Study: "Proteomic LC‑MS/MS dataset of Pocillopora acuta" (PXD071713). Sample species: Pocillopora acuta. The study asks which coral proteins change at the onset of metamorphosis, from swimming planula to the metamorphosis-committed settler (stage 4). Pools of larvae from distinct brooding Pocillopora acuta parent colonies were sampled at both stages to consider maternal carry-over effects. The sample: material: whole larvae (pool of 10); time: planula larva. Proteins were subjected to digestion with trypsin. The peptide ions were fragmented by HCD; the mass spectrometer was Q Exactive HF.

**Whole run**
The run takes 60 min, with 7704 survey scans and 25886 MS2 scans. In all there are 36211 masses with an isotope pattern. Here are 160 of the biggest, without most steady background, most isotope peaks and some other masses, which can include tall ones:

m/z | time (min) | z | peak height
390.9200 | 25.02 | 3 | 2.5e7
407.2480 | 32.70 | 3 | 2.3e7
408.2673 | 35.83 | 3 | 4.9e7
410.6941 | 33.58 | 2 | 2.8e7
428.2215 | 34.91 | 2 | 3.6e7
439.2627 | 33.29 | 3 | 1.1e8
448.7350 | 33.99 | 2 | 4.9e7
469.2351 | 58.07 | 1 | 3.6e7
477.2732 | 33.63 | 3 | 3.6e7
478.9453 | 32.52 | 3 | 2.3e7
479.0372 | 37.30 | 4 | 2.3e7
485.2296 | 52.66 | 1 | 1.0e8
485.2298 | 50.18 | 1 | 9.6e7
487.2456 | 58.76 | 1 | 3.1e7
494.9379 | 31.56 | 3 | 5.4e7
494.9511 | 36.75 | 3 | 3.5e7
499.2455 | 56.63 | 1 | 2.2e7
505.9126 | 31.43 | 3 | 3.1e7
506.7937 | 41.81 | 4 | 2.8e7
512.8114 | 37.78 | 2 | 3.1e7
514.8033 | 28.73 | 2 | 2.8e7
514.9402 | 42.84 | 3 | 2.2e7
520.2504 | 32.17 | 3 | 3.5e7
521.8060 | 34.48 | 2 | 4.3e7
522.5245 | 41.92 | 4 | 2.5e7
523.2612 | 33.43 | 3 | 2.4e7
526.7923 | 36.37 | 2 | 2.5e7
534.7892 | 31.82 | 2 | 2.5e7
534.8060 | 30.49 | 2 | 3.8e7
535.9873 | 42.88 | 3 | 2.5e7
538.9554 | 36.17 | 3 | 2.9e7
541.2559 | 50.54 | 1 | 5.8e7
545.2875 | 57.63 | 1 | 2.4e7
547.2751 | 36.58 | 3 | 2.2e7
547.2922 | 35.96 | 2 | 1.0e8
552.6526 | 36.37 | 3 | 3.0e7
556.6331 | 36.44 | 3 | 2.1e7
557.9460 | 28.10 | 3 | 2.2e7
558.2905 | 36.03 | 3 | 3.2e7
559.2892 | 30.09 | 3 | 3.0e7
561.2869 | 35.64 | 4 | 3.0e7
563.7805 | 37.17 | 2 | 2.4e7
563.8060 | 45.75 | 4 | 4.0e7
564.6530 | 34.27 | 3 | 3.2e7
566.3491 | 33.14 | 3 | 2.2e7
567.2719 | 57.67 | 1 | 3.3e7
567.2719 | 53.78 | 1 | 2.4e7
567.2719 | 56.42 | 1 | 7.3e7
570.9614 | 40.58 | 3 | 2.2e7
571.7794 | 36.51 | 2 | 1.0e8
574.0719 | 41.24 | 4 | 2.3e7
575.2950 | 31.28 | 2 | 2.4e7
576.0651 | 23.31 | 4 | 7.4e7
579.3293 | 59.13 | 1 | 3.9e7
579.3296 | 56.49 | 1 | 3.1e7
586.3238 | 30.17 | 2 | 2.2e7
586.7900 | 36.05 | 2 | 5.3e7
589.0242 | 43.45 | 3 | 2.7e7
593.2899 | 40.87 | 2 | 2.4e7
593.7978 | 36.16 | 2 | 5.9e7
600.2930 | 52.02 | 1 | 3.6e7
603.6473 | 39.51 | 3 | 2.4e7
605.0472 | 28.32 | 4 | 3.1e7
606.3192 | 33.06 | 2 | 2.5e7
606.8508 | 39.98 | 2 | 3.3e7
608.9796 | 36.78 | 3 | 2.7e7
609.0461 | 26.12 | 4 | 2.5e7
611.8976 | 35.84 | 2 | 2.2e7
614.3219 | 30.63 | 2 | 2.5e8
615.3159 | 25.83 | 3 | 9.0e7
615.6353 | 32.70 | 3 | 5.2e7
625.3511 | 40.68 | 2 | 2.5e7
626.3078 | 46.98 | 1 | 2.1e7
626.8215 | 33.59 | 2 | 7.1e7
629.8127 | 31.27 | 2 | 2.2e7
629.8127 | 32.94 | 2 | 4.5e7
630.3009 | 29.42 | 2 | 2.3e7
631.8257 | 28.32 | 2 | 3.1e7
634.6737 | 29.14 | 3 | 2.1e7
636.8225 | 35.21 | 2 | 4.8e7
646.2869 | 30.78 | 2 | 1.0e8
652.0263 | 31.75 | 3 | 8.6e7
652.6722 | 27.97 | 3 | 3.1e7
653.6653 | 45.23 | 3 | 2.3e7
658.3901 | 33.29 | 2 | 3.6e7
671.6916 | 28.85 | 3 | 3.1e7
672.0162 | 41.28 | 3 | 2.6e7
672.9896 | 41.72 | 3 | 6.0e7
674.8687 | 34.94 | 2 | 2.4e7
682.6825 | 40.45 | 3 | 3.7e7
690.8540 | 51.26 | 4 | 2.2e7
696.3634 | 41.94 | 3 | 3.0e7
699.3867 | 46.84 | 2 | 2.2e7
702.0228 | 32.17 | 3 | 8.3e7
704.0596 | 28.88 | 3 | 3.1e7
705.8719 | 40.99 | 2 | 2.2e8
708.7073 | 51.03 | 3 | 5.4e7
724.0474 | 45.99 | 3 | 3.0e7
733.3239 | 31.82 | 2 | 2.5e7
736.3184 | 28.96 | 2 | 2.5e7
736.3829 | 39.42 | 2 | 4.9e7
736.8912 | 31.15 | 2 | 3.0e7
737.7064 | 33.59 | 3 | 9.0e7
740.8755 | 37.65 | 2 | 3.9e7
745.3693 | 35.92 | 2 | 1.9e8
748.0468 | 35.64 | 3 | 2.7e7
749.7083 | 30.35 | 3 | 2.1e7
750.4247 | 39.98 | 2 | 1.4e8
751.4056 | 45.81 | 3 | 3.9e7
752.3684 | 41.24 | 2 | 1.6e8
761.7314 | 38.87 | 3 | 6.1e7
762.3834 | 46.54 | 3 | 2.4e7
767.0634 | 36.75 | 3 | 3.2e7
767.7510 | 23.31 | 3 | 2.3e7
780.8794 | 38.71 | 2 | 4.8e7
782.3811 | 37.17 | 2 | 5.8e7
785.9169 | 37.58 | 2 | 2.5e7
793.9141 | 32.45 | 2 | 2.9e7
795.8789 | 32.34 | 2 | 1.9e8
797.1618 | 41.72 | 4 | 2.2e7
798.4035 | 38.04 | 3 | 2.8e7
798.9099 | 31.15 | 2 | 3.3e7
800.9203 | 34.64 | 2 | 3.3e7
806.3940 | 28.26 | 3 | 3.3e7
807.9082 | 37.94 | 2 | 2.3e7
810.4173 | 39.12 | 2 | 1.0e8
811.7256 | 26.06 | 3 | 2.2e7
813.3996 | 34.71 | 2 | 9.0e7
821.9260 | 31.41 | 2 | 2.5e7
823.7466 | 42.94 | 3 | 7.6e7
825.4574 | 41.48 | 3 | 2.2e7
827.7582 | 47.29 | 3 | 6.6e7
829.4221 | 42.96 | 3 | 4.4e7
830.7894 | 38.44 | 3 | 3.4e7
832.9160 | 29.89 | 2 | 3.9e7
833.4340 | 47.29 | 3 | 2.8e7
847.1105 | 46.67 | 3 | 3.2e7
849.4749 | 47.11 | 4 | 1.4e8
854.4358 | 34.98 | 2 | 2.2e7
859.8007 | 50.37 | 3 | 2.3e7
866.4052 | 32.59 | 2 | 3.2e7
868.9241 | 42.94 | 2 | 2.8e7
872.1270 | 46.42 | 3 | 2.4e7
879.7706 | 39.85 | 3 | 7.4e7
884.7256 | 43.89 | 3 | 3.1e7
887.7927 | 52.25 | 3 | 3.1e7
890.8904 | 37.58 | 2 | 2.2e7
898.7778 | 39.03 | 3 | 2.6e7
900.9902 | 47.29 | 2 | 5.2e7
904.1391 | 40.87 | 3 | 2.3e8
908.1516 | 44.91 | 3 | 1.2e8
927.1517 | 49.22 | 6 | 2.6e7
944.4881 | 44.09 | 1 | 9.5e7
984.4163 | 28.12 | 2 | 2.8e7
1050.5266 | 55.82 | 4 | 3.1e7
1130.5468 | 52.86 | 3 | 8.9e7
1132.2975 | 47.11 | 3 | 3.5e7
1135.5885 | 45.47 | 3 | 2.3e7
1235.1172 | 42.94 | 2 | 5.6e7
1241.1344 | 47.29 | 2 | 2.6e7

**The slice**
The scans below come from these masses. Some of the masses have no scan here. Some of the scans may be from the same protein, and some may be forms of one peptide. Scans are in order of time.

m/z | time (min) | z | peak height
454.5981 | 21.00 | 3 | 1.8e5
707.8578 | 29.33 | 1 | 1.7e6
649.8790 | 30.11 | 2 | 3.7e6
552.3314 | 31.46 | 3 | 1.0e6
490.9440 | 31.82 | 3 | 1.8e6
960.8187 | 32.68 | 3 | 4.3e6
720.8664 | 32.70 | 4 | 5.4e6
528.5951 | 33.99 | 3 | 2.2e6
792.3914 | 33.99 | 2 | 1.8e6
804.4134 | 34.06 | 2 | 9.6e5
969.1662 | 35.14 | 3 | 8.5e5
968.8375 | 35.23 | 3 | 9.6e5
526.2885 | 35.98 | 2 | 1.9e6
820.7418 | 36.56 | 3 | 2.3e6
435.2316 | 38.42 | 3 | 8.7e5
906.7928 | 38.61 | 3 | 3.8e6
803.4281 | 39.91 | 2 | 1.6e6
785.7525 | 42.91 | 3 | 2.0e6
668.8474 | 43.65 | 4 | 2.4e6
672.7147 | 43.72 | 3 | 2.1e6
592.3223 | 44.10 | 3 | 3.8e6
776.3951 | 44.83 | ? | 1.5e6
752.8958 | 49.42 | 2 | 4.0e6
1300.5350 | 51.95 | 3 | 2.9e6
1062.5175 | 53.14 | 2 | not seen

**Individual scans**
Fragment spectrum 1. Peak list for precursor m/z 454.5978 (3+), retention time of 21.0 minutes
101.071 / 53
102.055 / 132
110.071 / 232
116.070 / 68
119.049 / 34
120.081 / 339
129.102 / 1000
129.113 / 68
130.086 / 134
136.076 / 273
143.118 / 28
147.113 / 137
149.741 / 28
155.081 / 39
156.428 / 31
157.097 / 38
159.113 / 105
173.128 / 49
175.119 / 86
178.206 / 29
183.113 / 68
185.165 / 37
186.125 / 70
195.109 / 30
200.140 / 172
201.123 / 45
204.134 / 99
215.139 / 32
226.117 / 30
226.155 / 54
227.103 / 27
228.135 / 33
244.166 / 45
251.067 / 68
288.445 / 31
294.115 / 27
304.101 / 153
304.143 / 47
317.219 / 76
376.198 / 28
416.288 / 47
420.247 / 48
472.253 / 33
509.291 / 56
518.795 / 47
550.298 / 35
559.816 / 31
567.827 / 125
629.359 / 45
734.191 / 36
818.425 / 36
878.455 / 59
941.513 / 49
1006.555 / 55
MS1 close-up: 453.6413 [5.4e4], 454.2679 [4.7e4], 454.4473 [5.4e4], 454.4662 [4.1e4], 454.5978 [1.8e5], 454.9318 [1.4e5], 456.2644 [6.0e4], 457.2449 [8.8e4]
Putative IDs: {"NIKKGEEFVLGK": 0.99}
From: Malate dehydrogenase (pdam_00012092, A0A3M6UR55, Pocillopora damicornis)
Identified fragments: immonium E (102.055); immonium F (120.081); y1-H2O (129.102); y1-NH3 (130.086); y1 (147.113); y3++ (159.113); y2-H2O (186.125); a2 (200.140); y2 (204.134); b2 (228.135); y3 (317.219); y4 (416.288); y10++ (567.827); y8 (878.455); y9 (1006.555)

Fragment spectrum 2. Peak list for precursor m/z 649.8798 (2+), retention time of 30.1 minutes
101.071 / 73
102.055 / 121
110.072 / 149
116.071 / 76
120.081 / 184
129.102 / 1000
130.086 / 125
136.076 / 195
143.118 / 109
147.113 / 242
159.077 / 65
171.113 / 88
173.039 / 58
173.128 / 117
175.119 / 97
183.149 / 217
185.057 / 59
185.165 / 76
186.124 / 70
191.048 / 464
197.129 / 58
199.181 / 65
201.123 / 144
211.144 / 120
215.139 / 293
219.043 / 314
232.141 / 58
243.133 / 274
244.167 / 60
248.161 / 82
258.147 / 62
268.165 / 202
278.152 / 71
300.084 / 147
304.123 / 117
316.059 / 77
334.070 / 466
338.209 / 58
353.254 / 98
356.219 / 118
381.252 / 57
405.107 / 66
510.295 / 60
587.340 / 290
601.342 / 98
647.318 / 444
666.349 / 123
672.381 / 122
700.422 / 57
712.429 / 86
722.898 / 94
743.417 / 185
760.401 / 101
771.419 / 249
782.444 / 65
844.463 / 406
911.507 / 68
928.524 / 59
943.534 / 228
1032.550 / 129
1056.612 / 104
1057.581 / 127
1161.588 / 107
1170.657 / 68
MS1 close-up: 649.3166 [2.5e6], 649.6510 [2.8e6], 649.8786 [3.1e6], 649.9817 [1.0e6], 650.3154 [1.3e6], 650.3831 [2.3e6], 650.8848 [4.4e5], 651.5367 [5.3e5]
Putative IDs: {"KLEEVIPELTK": 0.90}
From: Malate dehydrogenase (pdam_00012092, A0A3M6UR55, Pocillopora damicornis)
Identified fragments: immonium E (102.055); y1-H2O (129.102); y1-NH3 (130.086); y1 (147.113); y2 (248.161); y5 (587.340); y6 (700.422); b6 (712.429); y8-NH3 (911.507); y8 (928.524); y9 (1057.581); y10 (1170.657)

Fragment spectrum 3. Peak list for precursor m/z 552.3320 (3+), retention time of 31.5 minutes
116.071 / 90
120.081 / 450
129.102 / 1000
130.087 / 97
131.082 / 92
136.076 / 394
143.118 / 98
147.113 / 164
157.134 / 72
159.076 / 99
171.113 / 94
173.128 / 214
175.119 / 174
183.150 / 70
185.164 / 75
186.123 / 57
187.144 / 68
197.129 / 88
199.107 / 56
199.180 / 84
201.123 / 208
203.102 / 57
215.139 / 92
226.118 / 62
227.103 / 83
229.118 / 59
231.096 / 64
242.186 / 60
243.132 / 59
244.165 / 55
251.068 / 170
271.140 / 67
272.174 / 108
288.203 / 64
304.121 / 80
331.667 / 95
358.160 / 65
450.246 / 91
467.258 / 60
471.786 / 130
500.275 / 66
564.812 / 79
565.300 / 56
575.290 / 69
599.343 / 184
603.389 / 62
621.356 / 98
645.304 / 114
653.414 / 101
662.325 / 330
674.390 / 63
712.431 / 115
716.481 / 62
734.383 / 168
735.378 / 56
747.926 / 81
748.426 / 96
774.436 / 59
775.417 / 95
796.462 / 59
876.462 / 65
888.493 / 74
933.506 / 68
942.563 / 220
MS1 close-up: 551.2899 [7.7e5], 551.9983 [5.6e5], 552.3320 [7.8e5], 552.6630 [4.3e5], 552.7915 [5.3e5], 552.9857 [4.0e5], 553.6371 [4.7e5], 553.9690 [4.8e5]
Putative IDs: {"KLEEVIPELTKNIK isolated at M+1": 0.90}
From: Malate dehydrogenase (pdam_00012092, A0A3M6UR55, Pocillopora damicornis)
Identified fragments: y1-H2O (129.102); y1-NH3 (130.087); y1 (147.113); b2 (242.186); y8++ (471.786); b4 (500.275); b5 (599.343); y5 (603.389); b6 (712.431); y8 (942.563)

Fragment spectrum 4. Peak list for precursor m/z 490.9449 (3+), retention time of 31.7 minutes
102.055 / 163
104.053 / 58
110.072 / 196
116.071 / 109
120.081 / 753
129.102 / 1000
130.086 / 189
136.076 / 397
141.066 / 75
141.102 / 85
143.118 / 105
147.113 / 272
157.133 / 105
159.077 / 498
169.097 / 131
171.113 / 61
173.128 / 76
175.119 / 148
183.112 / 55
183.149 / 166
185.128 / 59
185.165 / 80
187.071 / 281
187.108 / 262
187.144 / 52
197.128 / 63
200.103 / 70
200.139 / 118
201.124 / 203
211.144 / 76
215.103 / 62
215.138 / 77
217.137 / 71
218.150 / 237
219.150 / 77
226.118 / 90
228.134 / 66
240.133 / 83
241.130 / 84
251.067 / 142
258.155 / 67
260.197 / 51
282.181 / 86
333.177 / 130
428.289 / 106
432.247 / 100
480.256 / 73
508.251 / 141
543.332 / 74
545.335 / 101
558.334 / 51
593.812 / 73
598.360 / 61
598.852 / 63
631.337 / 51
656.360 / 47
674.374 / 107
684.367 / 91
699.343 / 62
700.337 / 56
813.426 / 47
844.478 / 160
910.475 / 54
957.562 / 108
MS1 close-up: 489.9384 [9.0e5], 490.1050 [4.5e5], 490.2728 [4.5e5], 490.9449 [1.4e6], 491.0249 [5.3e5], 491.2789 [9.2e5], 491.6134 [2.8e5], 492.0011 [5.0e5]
Putative IDs: {"DAAQKLGIELVDAK": 0.99}
From: Uncharacterized protein (pdam_00013767, A0A3M6V3Y4, Pocillopora damicornis)
Identified fragments: immonium E (102.055); y1-H2O (129.102); y1-NH3 (130.086); y1 (147.113); a2 (159.077); b2 (187.071); y2-H2O (200.139); y2-NH3 (201.124); y2 (218.150); y3 (333.177); y4 (432.247); y10++ (543.332); y5 (545.335); y11-H2O++ (598.360); y11-NH3++ (598.852); y6-H2O (656.360); y6 (674.374); b7 (684.367); y8 (844.478); y9 (957.562)

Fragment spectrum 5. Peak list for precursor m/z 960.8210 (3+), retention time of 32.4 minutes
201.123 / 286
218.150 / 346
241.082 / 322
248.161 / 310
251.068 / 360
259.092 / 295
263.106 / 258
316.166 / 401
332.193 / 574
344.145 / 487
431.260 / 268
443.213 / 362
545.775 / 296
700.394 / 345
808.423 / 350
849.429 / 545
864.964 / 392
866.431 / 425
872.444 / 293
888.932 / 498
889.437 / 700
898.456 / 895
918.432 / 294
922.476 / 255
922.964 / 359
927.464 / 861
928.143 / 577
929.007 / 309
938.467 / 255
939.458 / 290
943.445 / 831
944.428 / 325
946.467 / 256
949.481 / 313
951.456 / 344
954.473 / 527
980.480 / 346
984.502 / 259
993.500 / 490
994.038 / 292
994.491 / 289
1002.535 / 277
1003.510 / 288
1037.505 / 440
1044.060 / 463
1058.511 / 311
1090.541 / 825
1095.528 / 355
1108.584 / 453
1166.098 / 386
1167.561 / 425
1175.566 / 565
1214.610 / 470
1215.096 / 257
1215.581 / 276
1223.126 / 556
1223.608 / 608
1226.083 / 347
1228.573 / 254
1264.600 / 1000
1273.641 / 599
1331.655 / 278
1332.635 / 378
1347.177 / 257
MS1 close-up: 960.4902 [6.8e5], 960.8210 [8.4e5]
Putative IDs: {"VSFTNDETEKLTDRIQNAGTEVVNAK isolated at M+1": 0.99}
From: Malate dehydrogenase (pdam_00012092, A0A3M6UR55, Pocillopora damicornis)
Identified fragments: y2-NH3 (201.123); y2 (218.150); b3-H2O (316.166); y3 (332.193); y4 (431.260); y13++ (700.394); y15++ (808.423); y23+++ (849.429); y16++ (864.964); b15-H2O++ (866.431); y24+++ (898.456); y25+++ (927.464); y17++ (929.007); b16++ (939.458); p-H2O+++ (954.473); y10-H2O (984.502); y10 (1002.535); y19++ (1044.060); y20++ (1108.584); y21++ (1166.098); b21++ (1175.566); y22-NH3++ (1214.610); y22++ (1223.126); b11 (1264.600); y23++ (1273.641); b24++ (1331.655); y24++ (1347.177)

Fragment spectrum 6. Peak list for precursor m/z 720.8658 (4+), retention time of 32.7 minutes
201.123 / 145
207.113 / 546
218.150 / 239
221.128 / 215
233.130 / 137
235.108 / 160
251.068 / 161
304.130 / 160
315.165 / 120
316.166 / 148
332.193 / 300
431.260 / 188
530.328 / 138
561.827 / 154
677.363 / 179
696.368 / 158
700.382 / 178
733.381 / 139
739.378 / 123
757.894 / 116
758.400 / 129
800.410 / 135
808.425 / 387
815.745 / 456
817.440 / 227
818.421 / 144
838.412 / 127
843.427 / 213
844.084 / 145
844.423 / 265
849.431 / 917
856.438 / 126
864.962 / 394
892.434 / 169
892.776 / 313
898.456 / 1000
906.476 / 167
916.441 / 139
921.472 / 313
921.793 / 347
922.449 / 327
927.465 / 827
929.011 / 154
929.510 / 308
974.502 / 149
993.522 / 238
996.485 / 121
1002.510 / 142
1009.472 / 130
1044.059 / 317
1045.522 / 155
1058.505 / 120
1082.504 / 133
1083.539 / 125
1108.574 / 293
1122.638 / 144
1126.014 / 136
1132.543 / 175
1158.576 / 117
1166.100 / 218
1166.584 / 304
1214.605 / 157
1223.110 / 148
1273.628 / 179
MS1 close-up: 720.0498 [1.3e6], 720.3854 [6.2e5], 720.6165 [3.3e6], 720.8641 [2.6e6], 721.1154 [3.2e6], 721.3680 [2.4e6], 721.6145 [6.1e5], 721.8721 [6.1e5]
Putative IDs: {"VSFTNDETEKLTDRIQNAGTEVVNAK isolated at M+1": 0.99}
From: Malate dehydrogenase (pdam_00012092, A0A3M6UR55, Pocillopora damicornis)
Identified fragments: y2-NH3 (201.123); SF-CO internal (207.113); y2 (218.150); SF internal (235.108); y3-NH3 (315.165); b3-H2O (316.166); y3 (332.193); y4 (431.260); y5 (530.328); y19+++ (696.368); y13++ (700.382); y20+++ (739.378); y14++ (757.894); y14++ M+1 (758.400); y8-NH3 (800.410); y15++ (808.425); y22+++ (815.745); y8 (817.440); y23+++ (849.431); y16-NH3++ (856.438); y16++ (864.962); y24+++ (898.456); y25+++ (927.465); y17++ (929.011); y17++ M+1 (929.510); y18++ (993.522); b17++ (996.485); y10 (1002.510); y19++ (1044.059); y20++ (1108.574); y21++ (1166.100); y22-NH3++ (1214.605); y22++ (1223.110); y23++ (1273.628)

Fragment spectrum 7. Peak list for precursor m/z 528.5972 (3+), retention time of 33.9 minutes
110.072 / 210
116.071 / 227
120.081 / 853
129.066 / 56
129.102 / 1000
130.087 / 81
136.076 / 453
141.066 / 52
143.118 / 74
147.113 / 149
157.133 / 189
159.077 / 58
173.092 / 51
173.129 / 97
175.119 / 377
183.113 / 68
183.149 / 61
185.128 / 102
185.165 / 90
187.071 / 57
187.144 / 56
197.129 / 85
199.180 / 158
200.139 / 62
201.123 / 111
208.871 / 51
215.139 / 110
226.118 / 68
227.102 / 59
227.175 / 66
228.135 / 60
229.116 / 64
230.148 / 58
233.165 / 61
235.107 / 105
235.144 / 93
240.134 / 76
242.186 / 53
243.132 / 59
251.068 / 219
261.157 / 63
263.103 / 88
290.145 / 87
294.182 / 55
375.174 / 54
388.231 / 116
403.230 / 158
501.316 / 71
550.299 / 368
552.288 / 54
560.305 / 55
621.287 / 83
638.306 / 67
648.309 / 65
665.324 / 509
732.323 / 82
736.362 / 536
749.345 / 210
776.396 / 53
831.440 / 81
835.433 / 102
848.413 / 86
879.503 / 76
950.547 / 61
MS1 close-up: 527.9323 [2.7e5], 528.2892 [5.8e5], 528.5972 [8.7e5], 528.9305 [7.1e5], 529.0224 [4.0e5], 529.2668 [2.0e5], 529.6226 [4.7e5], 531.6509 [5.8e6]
Putative IDs: {"TKDFEQVADFIDR": 0.99}
From: Serine hydroxymethyltransferase (pdam_00006233, A0A3M6URC1, Pocillopora damicornis)
Identified fragments: immonium F (120.081); AD-CO internal (159.077); b3++ (173.092); y1 (175.119); AD internal (187.071); QV-CO internal (200.139); ID-CO internal (201.123); QV internal (228.135); ID internal (229.116); b2 (230.148); FI-CO internal (233.165); DF-CO internal (235.107); FI internal (261.157); DF internal (263.103); y2 (290.145); b6++ (375.174); y3 (403.230); y4 (550.299); b5 (621.287); y5 (665.324); b6-NH3 (732.323); y6 (736.362); b6 (749.345); y7 (835.433); b7 (848.413)

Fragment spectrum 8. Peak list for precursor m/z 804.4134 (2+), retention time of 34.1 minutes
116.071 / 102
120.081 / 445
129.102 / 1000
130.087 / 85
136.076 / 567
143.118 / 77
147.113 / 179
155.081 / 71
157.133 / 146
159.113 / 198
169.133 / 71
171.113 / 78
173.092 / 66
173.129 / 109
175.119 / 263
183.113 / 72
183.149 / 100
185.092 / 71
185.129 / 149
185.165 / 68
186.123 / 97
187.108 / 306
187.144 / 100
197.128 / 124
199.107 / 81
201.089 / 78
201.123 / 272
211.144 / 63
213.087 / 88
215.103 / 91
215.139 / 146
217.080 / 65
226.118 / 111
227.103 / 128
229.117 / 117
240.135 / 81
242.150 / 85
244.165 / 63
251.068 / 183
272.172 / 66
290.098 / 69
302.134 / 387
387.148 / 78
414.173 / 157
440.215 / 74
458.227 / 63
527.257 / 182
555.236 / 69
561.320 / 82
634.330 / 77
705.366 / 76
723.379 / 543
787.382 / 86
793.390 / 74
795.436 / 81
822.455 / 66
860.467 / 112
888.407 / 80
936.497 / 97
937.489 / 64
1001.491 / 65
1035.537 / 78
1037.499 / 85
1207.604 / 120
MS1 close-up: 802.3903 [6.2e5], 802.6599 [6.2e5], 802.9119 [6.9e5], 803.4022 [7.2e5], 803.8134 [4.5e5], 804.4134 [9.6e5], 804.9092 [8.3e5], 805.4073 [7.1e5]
Putative IDs: {"SVDVGDVNVPVIGGHSG": 0.90}
From: Malate dehydrogenase (pdam_00012092, A0A3M6UR55, Pocillopora damicornis)
Identified fragments: a2 (159.113); b2 (187.108); b3 (302.134); y5 (414.173); b5-H2O (440.215); b5 (458.227); y6 (527.257); b6-H2O (555.236); y8-H2O (705.366); y8 (723.379); y9 (822.455); y10 (936.497); y13 (1207.604)

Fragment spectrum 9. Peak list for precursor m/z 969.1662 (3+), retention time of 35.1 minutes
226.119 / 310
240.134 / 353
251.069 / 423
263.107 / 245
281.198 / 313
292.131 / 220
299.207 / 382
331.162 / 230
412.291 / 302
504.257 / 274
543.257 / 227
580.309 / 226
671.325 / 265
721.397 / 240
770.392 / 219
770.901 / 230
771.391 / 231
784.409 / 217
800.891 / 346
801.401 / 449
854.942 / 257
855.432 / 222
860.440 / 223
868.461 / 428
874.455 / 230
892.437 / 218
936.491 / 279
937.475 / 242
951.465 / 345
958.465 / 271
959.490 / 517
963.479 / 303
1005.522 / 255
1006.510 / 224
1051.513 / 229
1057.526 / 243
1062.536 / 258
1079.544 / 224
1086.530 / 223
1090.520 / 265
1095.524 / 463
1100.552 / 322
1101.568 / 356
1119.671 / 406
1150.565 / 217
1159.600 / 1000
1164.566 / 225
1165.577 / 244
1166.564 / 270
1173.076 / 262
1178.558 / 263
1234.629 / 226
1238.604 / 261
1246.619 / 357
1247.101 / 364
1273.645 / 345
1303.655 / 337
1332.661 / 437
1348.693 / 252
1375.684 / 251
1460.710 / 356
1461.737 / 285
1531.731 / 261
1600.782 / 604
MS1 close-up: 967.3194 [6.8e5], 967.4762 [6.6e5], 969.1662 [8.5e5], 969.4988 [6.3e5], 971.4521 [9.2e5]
Putative IDs: {"GKIIFGVSSVNSNPETNPGHFAAYLQR isolated at M+2": 0.65, "GKIIFGVSSVNSN(deam)PETNPGHFAAYLQR isolated at M+1": 0.15, "GKIIFGVSSVN(deam)SNPETNPGHFAAYLQR isolated at M+1": 0.10}
Deamidation and a 13C precursor both add about 1 Da.
From: Choline/carnitine acyltransferase domain-containing protein (pdam_00019955, A0A3M6V3I9, Pocillopora damicornis)
Identified fragments, taking the likeliest candidate: b3-H2O (281.198); b3 (299.207); GVSS internal (331.162); b4 (412.291); y10++ (580.309); y6 (721.397); y14++ (800.891); y7 (868.461); y16-H2O++ (892.437); y17++ (958.465); y8 (1005.522); y19++ (1051.513); y9 (1062.536); y20-NH3++ (1086.530); y10 (1159.600); y22-NH3++ (1164.566); y22++ (1173.076); y23++ (1246.619); y11 (1273.645); y14 (1600.782)

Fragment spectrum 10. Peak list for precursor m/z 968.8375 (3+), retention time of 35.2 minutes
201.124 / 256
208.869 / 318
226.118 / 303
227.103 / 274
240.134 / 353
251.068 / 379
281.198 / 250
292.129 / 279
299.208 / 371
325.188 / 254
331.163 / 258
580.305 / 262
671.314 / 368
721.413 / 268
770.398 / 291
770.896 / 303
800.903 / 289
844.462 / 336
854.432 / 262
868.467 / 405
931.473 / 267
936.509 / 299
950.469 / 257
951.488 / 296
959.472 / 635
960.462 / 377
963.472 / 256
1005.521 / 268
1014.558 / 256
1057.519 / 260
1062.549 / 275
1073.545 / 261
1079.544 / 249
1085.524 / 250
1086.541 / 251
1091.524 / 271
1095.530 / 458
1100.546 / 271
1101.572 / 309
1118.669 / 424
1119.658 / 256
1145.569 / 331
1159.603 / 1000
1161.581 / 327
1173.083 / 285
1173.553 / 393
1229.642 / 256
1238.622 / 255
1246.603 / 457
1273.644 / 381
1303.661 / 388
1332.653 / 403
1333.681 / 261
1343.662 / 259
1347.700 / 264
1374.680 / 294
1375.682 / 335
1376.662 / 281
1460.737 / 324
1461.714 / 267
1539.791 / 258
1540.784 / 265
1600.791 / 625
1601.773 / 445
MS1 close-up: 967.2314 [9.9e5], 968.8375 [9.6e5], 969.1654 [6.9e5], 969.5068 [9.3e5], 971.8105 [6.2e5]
Putative IDs: {"GKIIFGVSSVNSNPETNPGHFAAYLQR isolated at M+1": 0.80, "GKIIFGVSSVNSN(deam)PETNPGHFAAYLQR": 0.05}
Deamidation and a 13C precursor both add about 1 Da.
From: Choline/carnitine acyltransferase domain-containing protein (pdam_00019955, A0A3M6V3I9, Pocillopora damicornis)
Identified fragments, taking the likeliest candidate: b3-H2O (281.198); b3 (299.208); GVSS internal (331.163); y10++ (580.305); y14++ (800.903); y7 (868.467); y8 (1005.521); y9 (1062.549); y10 (1159.603); y23++ (1246.603); y11 (1273.644); y14 (1600.791)

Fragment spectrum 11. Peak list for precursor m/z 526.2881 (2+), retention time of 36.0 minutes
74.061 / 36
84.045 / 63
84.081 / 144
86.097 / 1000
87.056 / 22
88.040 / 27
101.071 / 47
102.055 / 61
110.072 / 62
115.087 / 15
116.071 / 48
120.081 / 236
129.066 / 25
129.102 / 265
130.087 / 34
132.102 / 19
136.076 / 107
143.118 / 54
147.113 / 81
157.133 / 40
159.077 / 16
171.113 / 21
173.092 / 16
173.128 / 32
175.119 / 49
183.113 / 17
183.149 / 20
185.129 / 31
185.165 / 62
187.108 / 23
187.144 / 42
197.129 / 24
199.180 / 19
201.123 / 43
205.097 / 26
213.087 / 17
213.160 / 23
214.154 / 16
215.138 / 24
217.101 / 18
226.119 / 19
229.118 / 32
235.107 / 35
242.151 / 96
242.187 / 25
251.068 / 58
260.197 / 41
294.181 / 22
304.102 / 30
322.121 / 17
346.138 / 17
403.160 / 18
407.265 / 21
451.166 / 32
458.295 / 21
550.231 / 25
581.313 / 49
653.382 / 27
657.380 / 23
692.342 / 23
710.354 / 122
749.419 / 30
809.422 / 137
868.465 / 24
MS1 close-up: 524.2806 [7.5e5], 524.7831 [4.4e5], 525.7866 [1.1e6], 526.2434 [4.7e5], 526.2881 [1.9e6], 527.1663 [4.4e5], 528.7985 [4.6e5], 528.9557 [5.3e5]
Putative IDs: {"AGIVECAFIK isolated at M+1": 0.90}
From: Malate dehydrogenase (pdam_00012092, A0A3M6UR55, Pocillopora damicornis)
Identified fragments: immonium E-H2O (84.045); immonium K-NH3 (84.081); immonium L/I (86.097); a2 (101.071); immonium E (102.055); immonium F (120.081); b2 (129.066); y1-H2O (129.102); y1-NH3 (130.087); GI-CO internal (143.118); y1 (147.113); GI internal (171.113); IV-CO internal (185.165); VE-CO internal (201.123); IV internal (213.160); a3 (214.154); VE internal (229.118); b3 (242.151); y2-H2O (242.187); y2 (260.197); CAF internal (322.121); y3 (407.265); ECAF internal (451.166); y5 (581.313); y6-H2O (692.342); y6 (710.354); y7 (809.422)

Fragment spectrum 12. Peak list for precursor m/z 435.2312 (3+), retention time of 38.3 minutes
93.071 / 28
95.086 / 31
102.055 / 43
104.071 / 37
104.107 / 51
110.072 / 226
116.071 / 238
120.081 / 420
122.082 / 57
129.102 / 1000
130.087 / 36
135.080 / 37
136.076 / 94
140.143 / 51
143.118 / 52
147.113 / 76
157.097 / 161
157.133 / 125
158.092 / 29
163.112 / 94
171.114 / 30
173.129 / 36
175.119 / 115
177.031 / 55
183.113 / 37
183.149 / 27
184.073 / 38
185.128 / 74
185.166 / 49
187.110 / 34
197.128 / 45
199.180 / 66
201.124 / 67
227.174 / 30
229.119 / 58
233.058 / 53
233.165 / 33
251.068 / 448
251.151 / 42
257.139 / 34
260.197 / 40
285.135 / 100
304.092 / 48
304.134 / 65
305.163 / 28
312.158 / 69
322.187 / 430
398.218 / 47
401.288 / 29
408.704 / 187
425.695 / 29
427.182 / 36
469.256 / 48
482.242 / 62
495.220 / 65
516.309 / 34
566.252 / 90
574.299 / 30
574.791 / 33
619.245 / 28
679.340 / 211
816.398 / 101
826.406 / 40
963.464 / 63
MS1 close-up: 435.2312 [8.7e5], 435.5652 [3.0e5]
Putative IDs: {"GVALFHLEDFR": 0.99}
From: Suppressor of G2 allele of SKP1 (PMEA_00005939, A0AAU9WDY1, Pocillopora meandrina)
Identified fragments: immonium E (102.055); immonium H (110.072); immonium F (120.081); a2 (129.102); VA-CO internal (143.118); b2 (157.097); AL-CO internal (157.133); y1-NH3 (158.092); VA internal (171.114); y1 (175.119); AL internal (185.128); HL internal (251.151); FH-CO internal (257.139); FH internal (285.135); y2-NH3 (305.163); y2 (322.187); LFH internal (398.218); y6++ (408.704); ALFH internal (469.256); y7++ (482.242); HLED internal (495.220); y4 (566.252); y9++ (574.299); y5 (679.340); y6 (816.398); y7 (963.464)

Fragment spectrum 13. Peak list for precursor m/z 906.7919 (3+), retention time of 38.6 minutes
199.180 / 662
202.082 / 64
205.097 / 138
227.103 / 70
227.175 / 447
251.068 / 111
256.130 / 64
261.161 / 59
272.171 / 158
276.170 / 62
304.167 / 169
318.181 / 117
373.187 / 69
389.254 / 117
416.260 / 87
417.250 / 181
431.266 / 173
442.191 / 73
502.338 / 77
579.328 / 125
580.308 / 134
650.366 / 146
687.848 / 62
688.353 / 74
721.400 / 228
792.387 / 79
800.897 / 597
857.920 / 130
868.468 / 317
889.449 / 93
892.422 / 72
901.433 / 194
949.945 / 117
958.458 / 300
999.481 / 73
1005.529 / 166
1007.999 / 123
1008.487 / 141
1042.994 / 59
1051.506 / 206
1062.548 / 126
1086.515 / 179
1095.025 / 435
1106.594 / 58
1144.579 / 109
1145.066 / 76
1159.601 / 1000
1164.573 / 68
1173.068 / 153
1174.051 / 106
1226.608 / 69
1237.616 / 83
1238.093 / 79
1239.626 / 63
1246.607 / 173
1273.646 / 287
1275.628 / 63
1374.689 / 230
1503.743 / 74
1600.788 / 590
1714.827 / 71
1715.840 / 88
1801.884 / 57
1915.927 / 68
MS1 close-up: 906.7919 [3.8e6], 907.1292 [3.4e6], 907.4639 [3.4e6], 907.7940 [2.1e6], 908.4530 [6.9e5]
Putative IDs: {"IIFGVSSVNSNPETNPGHFAAYLQR": 0.99}
From: Choline/carnitine acyltransferase domain-containing protein (pdam_00019955, A0A3M6V3I9, Pocillopora damicornis)
Identified fragments: a2 (199.180); NS internal (202.082); FG internal (205.097); PE internal (227.103); b2 (227.175); IF internal (261.161); FGV internal (304.167); IFG internal (318.181); y3 (416.260); IFGV internal (417.250); b4 (431.266); NPET internal (442.191); y4 (579.328); y10++ (580.308); y5 (650.366); y12++ (687.848); y12++ M+1 (688.353); y6 (721.400); y14-NH3++ (792.387); y14++ (800.897); y15++ (857.920); y7 (868.468); y16-H2O++ (892.422); y16++ (901.433); y17-NH3++ (949.945); y17++ (958.458); b19++ (999.481); y8 (1005.529); y18++ (1007.999); y19-NH3++ (1042.994); y19++ (1051.506); y9 (1062.548); y20-NH3++ (1086.515); y20++ (1095.025); y10 (1159.601); y22++ (1173.068); y23-NH3++ (1238.093); y23++ (1246.607); y11 (1273.646); y12 (1374.689); y13 (1503.743); y14 (1600.788); y15 (1714.827); y15 M+1 (1715.840); y16 (1801.884); y17 (1915.927)

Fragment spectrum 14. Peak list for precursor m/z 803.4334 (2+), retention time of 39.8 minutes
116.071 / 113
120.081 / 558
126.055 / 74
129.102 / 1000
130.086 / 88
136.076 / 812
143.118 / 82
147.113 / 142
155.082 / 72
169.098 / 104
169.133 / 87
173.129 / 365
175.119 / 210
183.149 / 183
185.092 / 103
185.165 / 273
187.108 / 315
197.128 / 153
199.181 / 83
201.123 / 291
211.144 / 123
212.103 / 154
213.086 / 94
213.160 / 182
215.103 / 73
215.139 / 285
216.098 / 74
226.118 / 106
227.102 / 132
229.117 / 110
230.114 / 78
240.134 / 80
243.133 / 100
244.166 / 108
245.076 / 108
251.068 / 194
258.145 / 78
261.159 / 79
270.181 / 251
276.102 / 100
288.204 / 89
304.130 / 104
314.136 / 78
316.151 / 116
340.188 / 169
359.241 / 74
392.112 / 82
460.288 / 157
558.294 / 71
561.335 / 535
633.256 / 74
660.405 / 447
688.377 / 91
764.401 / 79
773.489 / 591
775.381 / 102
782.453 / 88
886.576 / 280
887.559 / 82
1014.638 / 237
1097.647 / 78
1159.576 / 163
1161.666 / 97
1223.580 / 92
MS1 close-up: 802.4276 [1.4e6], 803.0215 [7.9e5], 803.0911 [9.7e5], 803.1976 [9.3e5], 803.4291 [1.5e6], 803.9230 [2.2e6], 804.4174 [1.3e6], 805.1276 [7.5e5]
Putative IDs: {"SLDEM(ox)QLLVTTARL": 0.99}
From: Choline/carnitine acyltransferase domain-containing protein (pdam_00019955, A0A3M6V3I9, Pocillopora damicornis)
Identified fragments: a2 (173.129); b2 (201.123); y2 (288.204); b3 (316.151); y3 (359.241); DEM(ox) internal (392.112); y4 (460.288); y5 (561.335); y6 (660.405); y7 (773.489); y8 (886.576); y9 (1014.638); y10 (1161.666)

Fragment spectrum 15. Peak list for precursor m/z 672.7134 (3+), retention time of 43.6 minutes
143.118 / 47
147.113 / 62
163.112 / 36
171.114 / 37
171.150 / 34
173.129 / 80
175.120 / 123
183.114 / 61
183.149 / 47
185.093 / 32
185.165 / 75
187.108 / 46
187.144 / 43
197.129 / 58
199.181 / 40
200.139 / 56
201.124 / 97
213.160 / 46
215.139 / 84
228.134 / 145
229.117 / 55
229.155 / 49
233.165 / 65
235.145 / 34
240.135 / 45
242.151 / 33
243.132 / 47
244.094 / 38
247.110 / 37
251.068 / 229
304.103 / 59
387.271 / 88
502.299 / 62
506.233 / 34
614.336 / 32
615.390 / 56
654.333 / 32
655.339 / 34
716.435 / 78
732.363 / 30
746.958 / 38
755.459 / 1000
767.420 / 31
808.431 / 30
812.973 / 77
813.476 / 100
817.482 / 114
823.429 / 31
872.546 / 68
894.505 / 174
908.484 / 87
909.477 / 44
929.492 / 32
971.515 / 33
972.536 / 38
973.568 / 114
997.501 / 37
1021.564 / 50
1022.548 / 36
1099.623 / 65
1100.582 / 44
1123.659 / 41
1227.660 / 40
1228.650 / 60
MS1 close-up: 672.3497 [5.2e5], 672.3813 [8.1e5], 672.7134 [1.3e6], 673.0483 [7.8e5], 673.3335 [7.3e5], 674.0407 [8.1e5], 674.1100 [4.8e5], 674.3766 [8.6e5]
Putative IDs: {"AGVYDPGRILGVTTLDIVR isolated at M+1": 0.99}
From: Malate dehydrogenase (pdam_00012092, A0A3M6UR55, Pocillopora damicornis)
Identified fragments: LG-CO internal (143.118); LG internal (171.114); VT-CO internal (173.129); y1 (175.120); VT-H2O internal (183.114); IV-CO internal (185.165); TL-CO internal (187.144); TL-H2O internal (197.129); a3 (200.139); VT internal (201.124); IV internal (213.160); TL internal (215.139); b3 (228.134); LD internal (229.117); y3 (387.271); y4 (502.299); b5 (506.233); y5 (615.390); y6 (716.435); y14-NH3++ (746.958); y14++ (755.459); y15++ (812.973); y15++ M+1 (813.476); y7 (817.482); y16++ (894.505); b9 (929.492); y18++ (972.536); y9 (973.568)

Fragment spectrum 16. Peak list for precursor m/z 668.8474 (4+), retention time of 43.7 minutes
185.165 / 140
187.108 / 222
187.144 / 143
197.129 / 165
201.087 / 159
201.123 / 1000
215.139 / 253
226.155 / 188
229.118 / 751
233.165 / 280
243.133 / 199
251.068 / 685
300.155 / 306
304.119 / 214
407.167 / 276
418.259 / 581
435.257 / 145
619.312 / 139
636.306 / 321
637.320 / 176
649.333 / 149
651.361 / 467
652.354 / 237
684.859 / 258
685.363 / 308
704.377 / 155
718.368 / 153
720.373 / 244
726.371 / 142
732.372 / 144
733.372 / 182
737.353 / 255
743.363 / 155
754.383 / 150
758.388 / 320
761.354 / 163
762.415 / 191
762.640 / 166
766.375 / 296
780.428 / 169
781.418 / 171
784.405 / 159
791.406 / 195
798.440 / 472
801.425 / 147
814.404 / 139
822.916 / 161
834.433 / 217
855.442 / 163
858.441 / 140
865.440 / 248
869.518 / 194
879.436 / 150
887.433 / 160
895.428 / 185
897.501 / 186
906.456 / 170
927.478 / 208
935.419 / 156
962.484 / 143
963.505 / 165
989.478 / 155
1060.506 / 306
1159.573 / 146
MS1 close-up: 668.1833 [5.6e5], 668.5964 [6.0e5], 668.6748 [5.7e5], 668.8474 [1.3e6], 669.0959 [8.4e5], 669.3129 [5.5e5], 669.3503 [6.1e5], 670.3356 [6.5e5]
Putative IDs: {"VEALKQEVEEFAVRFPM(ox)PGHDLI isolated at M+2": 0.60, "VEALKQEVEEFAVRFPMP(ox)GHDLI isolated at M+2": 0.25}
Positional isomers that this scan does not fully resolve.
From: Serine hydroxymethyltransferase (pdam_00006233, A0A3M6URC1, Pocillopora damicornis)
Identified fragments, taking the likeliest candidate: a2 (201.123); b2 (229.118); b3 (300.155); PGHD internal (407.167); y11++ (649.333); b6-NH3 (652.354); y12++ (684.859); y12++ M+1 (685.363); y13++ (758.388); b7-H2O (780.428); b7-NH3 (781.418); b7 (798.440); y14-NH3++ (814.404); y14++ (822.916); y15++ (887.433); y8 (895.428); b8 (897.501)

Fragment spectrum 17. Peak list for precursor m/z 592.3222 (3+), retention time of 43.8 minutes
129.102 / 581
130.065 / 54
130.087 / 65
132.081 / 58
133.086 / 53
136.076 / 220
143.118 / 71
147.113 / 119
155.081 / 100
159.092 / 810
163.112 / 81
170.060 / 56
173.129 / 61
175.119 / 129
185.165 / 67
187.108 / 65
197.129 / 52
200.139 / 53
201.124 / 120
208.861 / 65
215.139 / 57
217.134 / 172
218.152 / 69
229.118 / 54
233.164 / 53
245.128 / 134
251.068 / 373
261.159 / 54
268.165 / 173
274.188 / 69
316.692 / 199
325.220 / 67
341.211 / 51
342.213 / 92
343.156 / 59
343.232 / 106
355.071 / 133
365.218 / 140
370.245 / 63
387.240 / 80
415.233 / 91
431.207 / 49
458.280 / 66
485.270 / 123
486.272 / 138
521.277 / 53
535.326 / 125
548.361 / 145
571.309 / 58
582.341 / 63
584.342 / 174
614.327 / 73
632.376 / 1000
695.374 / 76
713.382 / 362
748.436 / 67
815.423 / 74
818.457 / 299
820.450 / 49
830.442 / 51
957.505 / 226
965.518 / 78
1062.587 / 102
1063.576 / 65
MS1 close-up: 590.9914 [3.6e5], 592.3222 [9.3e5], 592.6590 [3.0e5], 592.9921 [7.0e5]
Putative IDs: {"AAKVDVEPFWPGLFAK": 0.99}
From: Large ribosomal subunit protein P1 (pdam_00002621, A0A3M6U316, Pocillopora damicornis)
Identified fragments: y1-H2O (129.102); y1-NH3 (130.087); y1 (147.113); PG internal (155.081); immonium W (159.092); y2-H2O (200.139); y2-NH3 (201.124); PF-CO internal (217.134); y2 (218.152); VE internal (229.118); LF-CO internal (233.164); PF internal (245.128); LF internal (261.159); y5++ (268.165); y6++ (316.692); y3 (365.218); b4 (370.245); PGLF internal (415.233); PFW internal (431.207); b5 (485.270); PGLFA internal (486.272); y5 (535.326); b6 (584.342); y6 (632.376); b7-H2O (695.374); b7 (713.382); y7 (818.457); b9 (957.505); y8 (965.518); y9 (1062.587)

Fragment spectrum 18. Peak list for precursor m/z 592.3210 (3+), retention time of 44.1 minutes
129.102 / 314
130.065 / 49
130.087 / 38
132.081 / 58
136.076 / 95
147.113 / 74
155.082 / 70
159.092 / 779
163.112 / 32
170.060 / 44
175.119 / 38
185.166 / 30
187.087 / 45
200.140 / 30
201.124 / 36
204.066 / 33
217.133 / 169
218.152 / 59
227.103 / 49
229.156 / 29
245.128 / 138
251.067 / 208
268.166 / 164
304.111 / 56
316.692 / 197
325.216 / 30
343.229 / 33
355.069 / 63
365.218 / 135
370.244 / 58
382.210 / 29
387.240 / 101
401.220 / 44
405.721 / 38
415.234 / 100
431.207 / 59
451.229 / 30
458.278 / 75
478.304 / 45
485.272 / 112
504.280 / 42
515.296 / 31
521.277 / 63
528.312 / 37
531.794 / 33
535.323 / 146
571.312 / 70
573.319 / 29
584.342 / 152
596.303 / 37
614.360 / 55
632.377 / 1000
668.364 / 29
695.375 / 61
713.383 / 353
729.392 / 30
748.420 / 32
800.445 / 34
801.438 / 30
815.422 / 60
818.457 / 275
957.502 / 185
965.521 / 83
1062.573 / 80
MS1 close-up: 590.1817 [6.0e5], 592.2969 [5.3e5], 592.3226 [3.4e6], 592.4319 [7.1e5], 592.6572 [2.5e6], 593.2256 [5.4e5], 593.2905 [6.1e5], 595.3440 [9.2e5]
Same precursor as scan 17 and at about the same time. The peaks in common include that scan's y3, y5, y5++, y6, y6++, y7, y8 and y9.
Putative IDs: {"AAKVDVEPFWPGLFAK": 0.99}
From: Large ribosomal subunit protein P1 (pdam_00002621, A0A3M6U316, Pocillopora damicornis)
Identified fragments: y1-H2O (129.102); y1-NH3 (130.087); y1 (147.113); PG internal (155.082); immonium W (159.092); y2-H2O (200.140); y2-NH3 (201.124); PF-CO internal (217.133); y2 (218.152); EP internal (227.103); PF internal (245.128); y5++ (268.166); y6++ (316.692); y3 (365.218); b4 (370.244); y7-NH3++ (401.220); b8++ (405.721); PGLF internal (415.234); PFW internal (431.207); y4 (478.304); b5 (485.272); y9++ (531.794); y5 (535.323); b6 (584.342); y6 (632.377); b7-H2O (695.375); b7 (713.383); y7 (818.457); b9 (957.502); y8 (965.521); y9 (1062.573)

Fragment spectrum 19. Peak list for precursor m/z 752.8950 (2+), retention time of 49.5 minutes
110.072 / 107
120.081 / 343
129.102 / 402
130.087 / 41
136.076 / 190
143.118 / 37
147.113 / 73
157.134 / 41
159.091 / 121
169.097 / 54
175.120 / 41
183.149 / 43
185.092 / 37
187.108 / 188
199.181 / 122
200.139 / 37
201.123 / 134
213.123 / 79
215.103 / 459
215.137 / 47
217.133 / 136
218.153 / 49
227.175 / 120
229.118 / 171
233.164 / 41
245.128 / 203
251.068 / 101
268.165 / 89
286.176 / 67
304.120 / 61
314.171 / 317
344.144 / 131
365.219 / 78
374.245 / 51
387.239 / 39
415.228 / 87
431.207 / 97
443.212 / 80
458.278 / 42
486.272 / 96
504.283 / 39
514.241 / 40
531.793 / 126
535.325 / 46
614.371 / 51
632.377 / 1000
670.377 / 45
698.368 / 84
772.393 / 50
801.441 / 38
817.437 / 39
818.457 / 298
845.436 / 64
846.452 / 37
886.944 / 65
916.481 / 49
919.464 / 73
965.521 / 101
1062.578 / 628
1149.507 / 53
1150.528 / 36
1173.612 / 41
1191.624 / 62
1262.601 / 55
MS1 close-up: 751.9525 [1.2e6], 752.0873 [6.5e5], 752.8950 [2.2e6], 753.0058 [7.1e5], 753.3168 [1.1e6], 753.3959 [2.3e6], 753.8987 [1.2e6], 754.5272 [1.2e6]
Against scan 18, this peptide measures about 270.17 Da lighter. Shared peaks include scan 18's y2, y3, y5, y6, y7, y8, y9 and y9++. Moved by the same mass: scan 18's b5 to 215.103 (b2 here), b6 to 314.171 (b3 here), b7 to 443.212 (b4 here).
Putative IDs: {"VDVEPFWPGLFAK": 0.99}
From: Large ribosomal subunit protein P1 (pdam_00002621, A0A3M6U316, Pocillopora damicornis)
Identified fragments: immonium F (120.081); y1-H2O (129.102); y1-NH3 (130.087); y1 (147.113); immonium W (159.091); a2 (187.108); y2-H2O (200.139); y2-NH3 (201.123); b2 (215.103); PF-CO internal (217.133); y2 (218.153); VE internal (229.118); PF internal (245.128); PGL internal (268.165); a3 (286.176); b3 (314.171); DVE internal (344.144); y3 (365.219); PFW internal (431.207); b4 (443.212); PGLFA internal (486.272); y9++ (531.793); y5 (535.325); y6 (632.377); PFWPGL internal (698.368); y7 (818.457); y8 (965.521); y9 (1062.578); y10-H2O (1173.612); y10 (1191.624)
Probable co-eluting peptide: IIFLPSVNLLDDFPEKENR [z=3] - y1 (175.120); b2 (227.175); b3 (374.245); y6 (772.393); y7 (919.464); y10 (1262.601)

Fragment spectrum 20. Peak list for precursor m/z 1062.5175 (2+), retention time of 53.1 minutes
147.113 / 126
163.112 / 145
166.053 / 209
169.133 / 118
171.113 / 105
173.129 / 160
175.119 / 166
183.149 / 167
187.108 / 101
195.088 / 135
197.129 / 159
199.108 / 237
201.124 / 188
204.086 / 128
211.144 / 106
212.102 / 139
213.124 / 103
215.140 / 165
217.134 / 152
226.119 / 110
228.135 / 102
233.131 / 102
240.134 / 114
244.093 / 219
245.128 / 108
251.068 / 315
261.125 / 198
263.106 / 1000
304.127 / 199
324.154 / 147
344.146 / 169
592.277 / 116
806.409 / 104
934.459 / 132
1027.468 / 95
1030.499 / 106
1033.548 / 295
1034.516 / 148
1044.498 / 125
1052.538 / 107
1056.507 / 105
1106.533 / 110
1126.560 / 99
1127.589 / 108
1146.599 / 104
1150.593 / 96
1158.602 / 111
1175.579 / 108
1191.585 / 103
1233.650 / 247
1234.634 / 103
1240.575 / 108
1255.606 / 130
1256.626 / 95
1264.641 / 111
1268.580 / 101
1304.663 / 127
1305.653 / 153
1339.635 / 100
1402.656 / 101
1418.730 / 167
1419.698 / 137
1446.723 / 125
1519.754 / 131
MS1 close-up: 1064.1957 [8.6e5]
Putative IDs: {"DDLFNTNASIVQTLAEACAK": 0.90}
From: Malate dehydrogenase (pdam_00012092, A0A3M6UR55, Pocillopora damicornis)
Identified fragments: y1 (147.113); y2-NH3 (201.124); y3-NH3 (304.127); b3 (344.146); y6 (592.277); y8 (806.409); y9 (934.459); y10 (1033.548); y11 (1146.599); y12 (1233.650); y13 (1304.663); b13-NH3 (1402.656); y14 (1418.730); b13 (1419.698); y15 (1519.754)

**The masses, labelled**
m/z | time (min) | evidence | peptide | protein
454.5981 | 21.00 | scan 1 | NIKKGEEFVLGK | Malate dehydrogenase (A0A3M6UR55)
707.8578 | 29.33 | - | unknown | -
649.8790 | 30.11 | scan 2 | KLEEVIPELTK | Malate dehydrogenase (A0A3M6UR55)
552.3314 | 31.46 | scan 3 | KLEEVIPELTKNIK isolated at M+1 | Malate dehydrogenase (A0A3M6UR55)
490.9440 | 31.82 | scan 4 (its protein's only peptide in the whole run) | DAAQKLGIELVDAK | Uncharacterized protein (A0A3M6V3Y4) (rests on one peptide)
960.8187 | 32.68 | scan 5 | VSFTNDETEKLTDRIQNAGTEVVNAK isolated at M+1 | Malate dehydrogenase (A0A3M6UR55)
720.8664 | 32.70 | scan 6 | VSFTNDETEKLTDRIQNAGTEVVNAK isolated at M+1 | Malate dehydrogenase (A0A3M6UR55)
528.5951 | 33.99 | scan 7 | TKDFEQVADFIDR | Serine hydroxymethyltransferase (A0A3M6URC1)
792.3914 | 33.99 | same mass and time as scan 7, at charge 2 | TKDFEQVADFIDR | Serine hydroxymethyltransferase (A0A3M6URC1)
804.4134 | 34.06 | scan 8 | SVDVGDVNVPVIGGHSG | Malate dehydrogenase (A0A3M6UR55)
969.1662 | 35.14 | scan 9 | GKIIFGVSSVNSNPETNPGHFAAYLQR isolated at M+2 (uncertain) | Choline/carnitine acyltransferase domain-containing protein (A0A3M6V3I9)
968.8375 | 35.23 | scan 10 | GKIIFGVSSVNSNPETNPGHFAAYLQR isolated at M+1 (uncertain) | Choline/carnitine acyltransferase domain-containing protein (A0A3M6V3I9)
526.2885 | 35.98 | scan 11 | AGIVECAFIK isolated at M+1 | Malate dehydrogenase (A0A3M6UR55)
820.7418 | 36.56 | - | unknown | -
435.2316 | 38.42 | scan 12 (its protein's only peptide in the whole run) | GVALFHLEDFR | Suppressor of G2 allele of SKP1 (A0AAU9WDY1) (rests on one peptide)
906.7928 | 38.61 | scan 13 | IIFGVSSVNSNPETNPGHFAAYLQR | Choline/carnitine acyltransferase domain-containing protein (A0A3M6V3I9)
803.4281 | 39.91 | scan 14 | SLDEM(ox)QLLVTTARL | Choline/carnitine acyltransferase domain-containing protein (A0A3M6V3I9)
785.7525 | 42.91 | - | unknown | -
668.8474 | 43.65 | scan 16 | VEALKQEVEEFAVRFPM(ox)PGHDLI isolated at M+2 (site uncertain) | Serine hydroxymethyltransferase (A0A3M6URC1)
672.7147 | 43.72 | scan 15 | AGVYDPGRILGVTTLDIVR isolated at M+1 | Malate dehydrogenase (A0A3M6UR55)
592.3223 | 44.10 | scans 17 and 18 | AAKVDVEPFWPGLFAK | Large ribosomal subunit protein P1 (A0A3M6U316)
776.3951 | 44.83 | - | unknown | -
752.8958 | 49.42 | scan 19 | VDVEPFWPGLFAK | Large ribosomal subunit protein P1 (A0A3M6U316)
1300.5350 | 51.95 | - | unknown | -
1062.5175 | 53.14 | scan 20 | DDLFNTNASIVQTLAEACAK | Malate dehydrogenase (A0A3M6UR55)

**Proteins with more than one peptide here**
- Scans 1, 2, 3, 5, 6, 8, 11, 15 and 20: 8 peptides of Malate dehydrogenase (pdam_00012092, A0A3M6UR55, Pocillopora damicornis). These scans cover residues 113-132, 160-178, 188-204, 218-243, 255-264 and 300-322 of its 322 residues.
- Scans 7 and 16: 2 peptides of Serine hydroxymethyltransferase (pdam_00006233, A0A3M6URC1, Pocillopora damicornis). These scans cover residues 406-418 and 450-472 of its 472 residues.
- Scans 9, 10, 13 and 14: 3 peptides of Choline/carnitine acyltransferase domain-containing protein (pdam_00019955, A0A3M6V3I9, Pocillopora damicornis). These scans cover residues 596-636 of its 636 residues.
- Scans 17, 18 and 19: 2 peptides of Large ribosomal subunit protein P1 (pdam_00002621, A0A3M6U316, Pocillopora damicornis). These scans cover residues 34-49 of its 116 residues.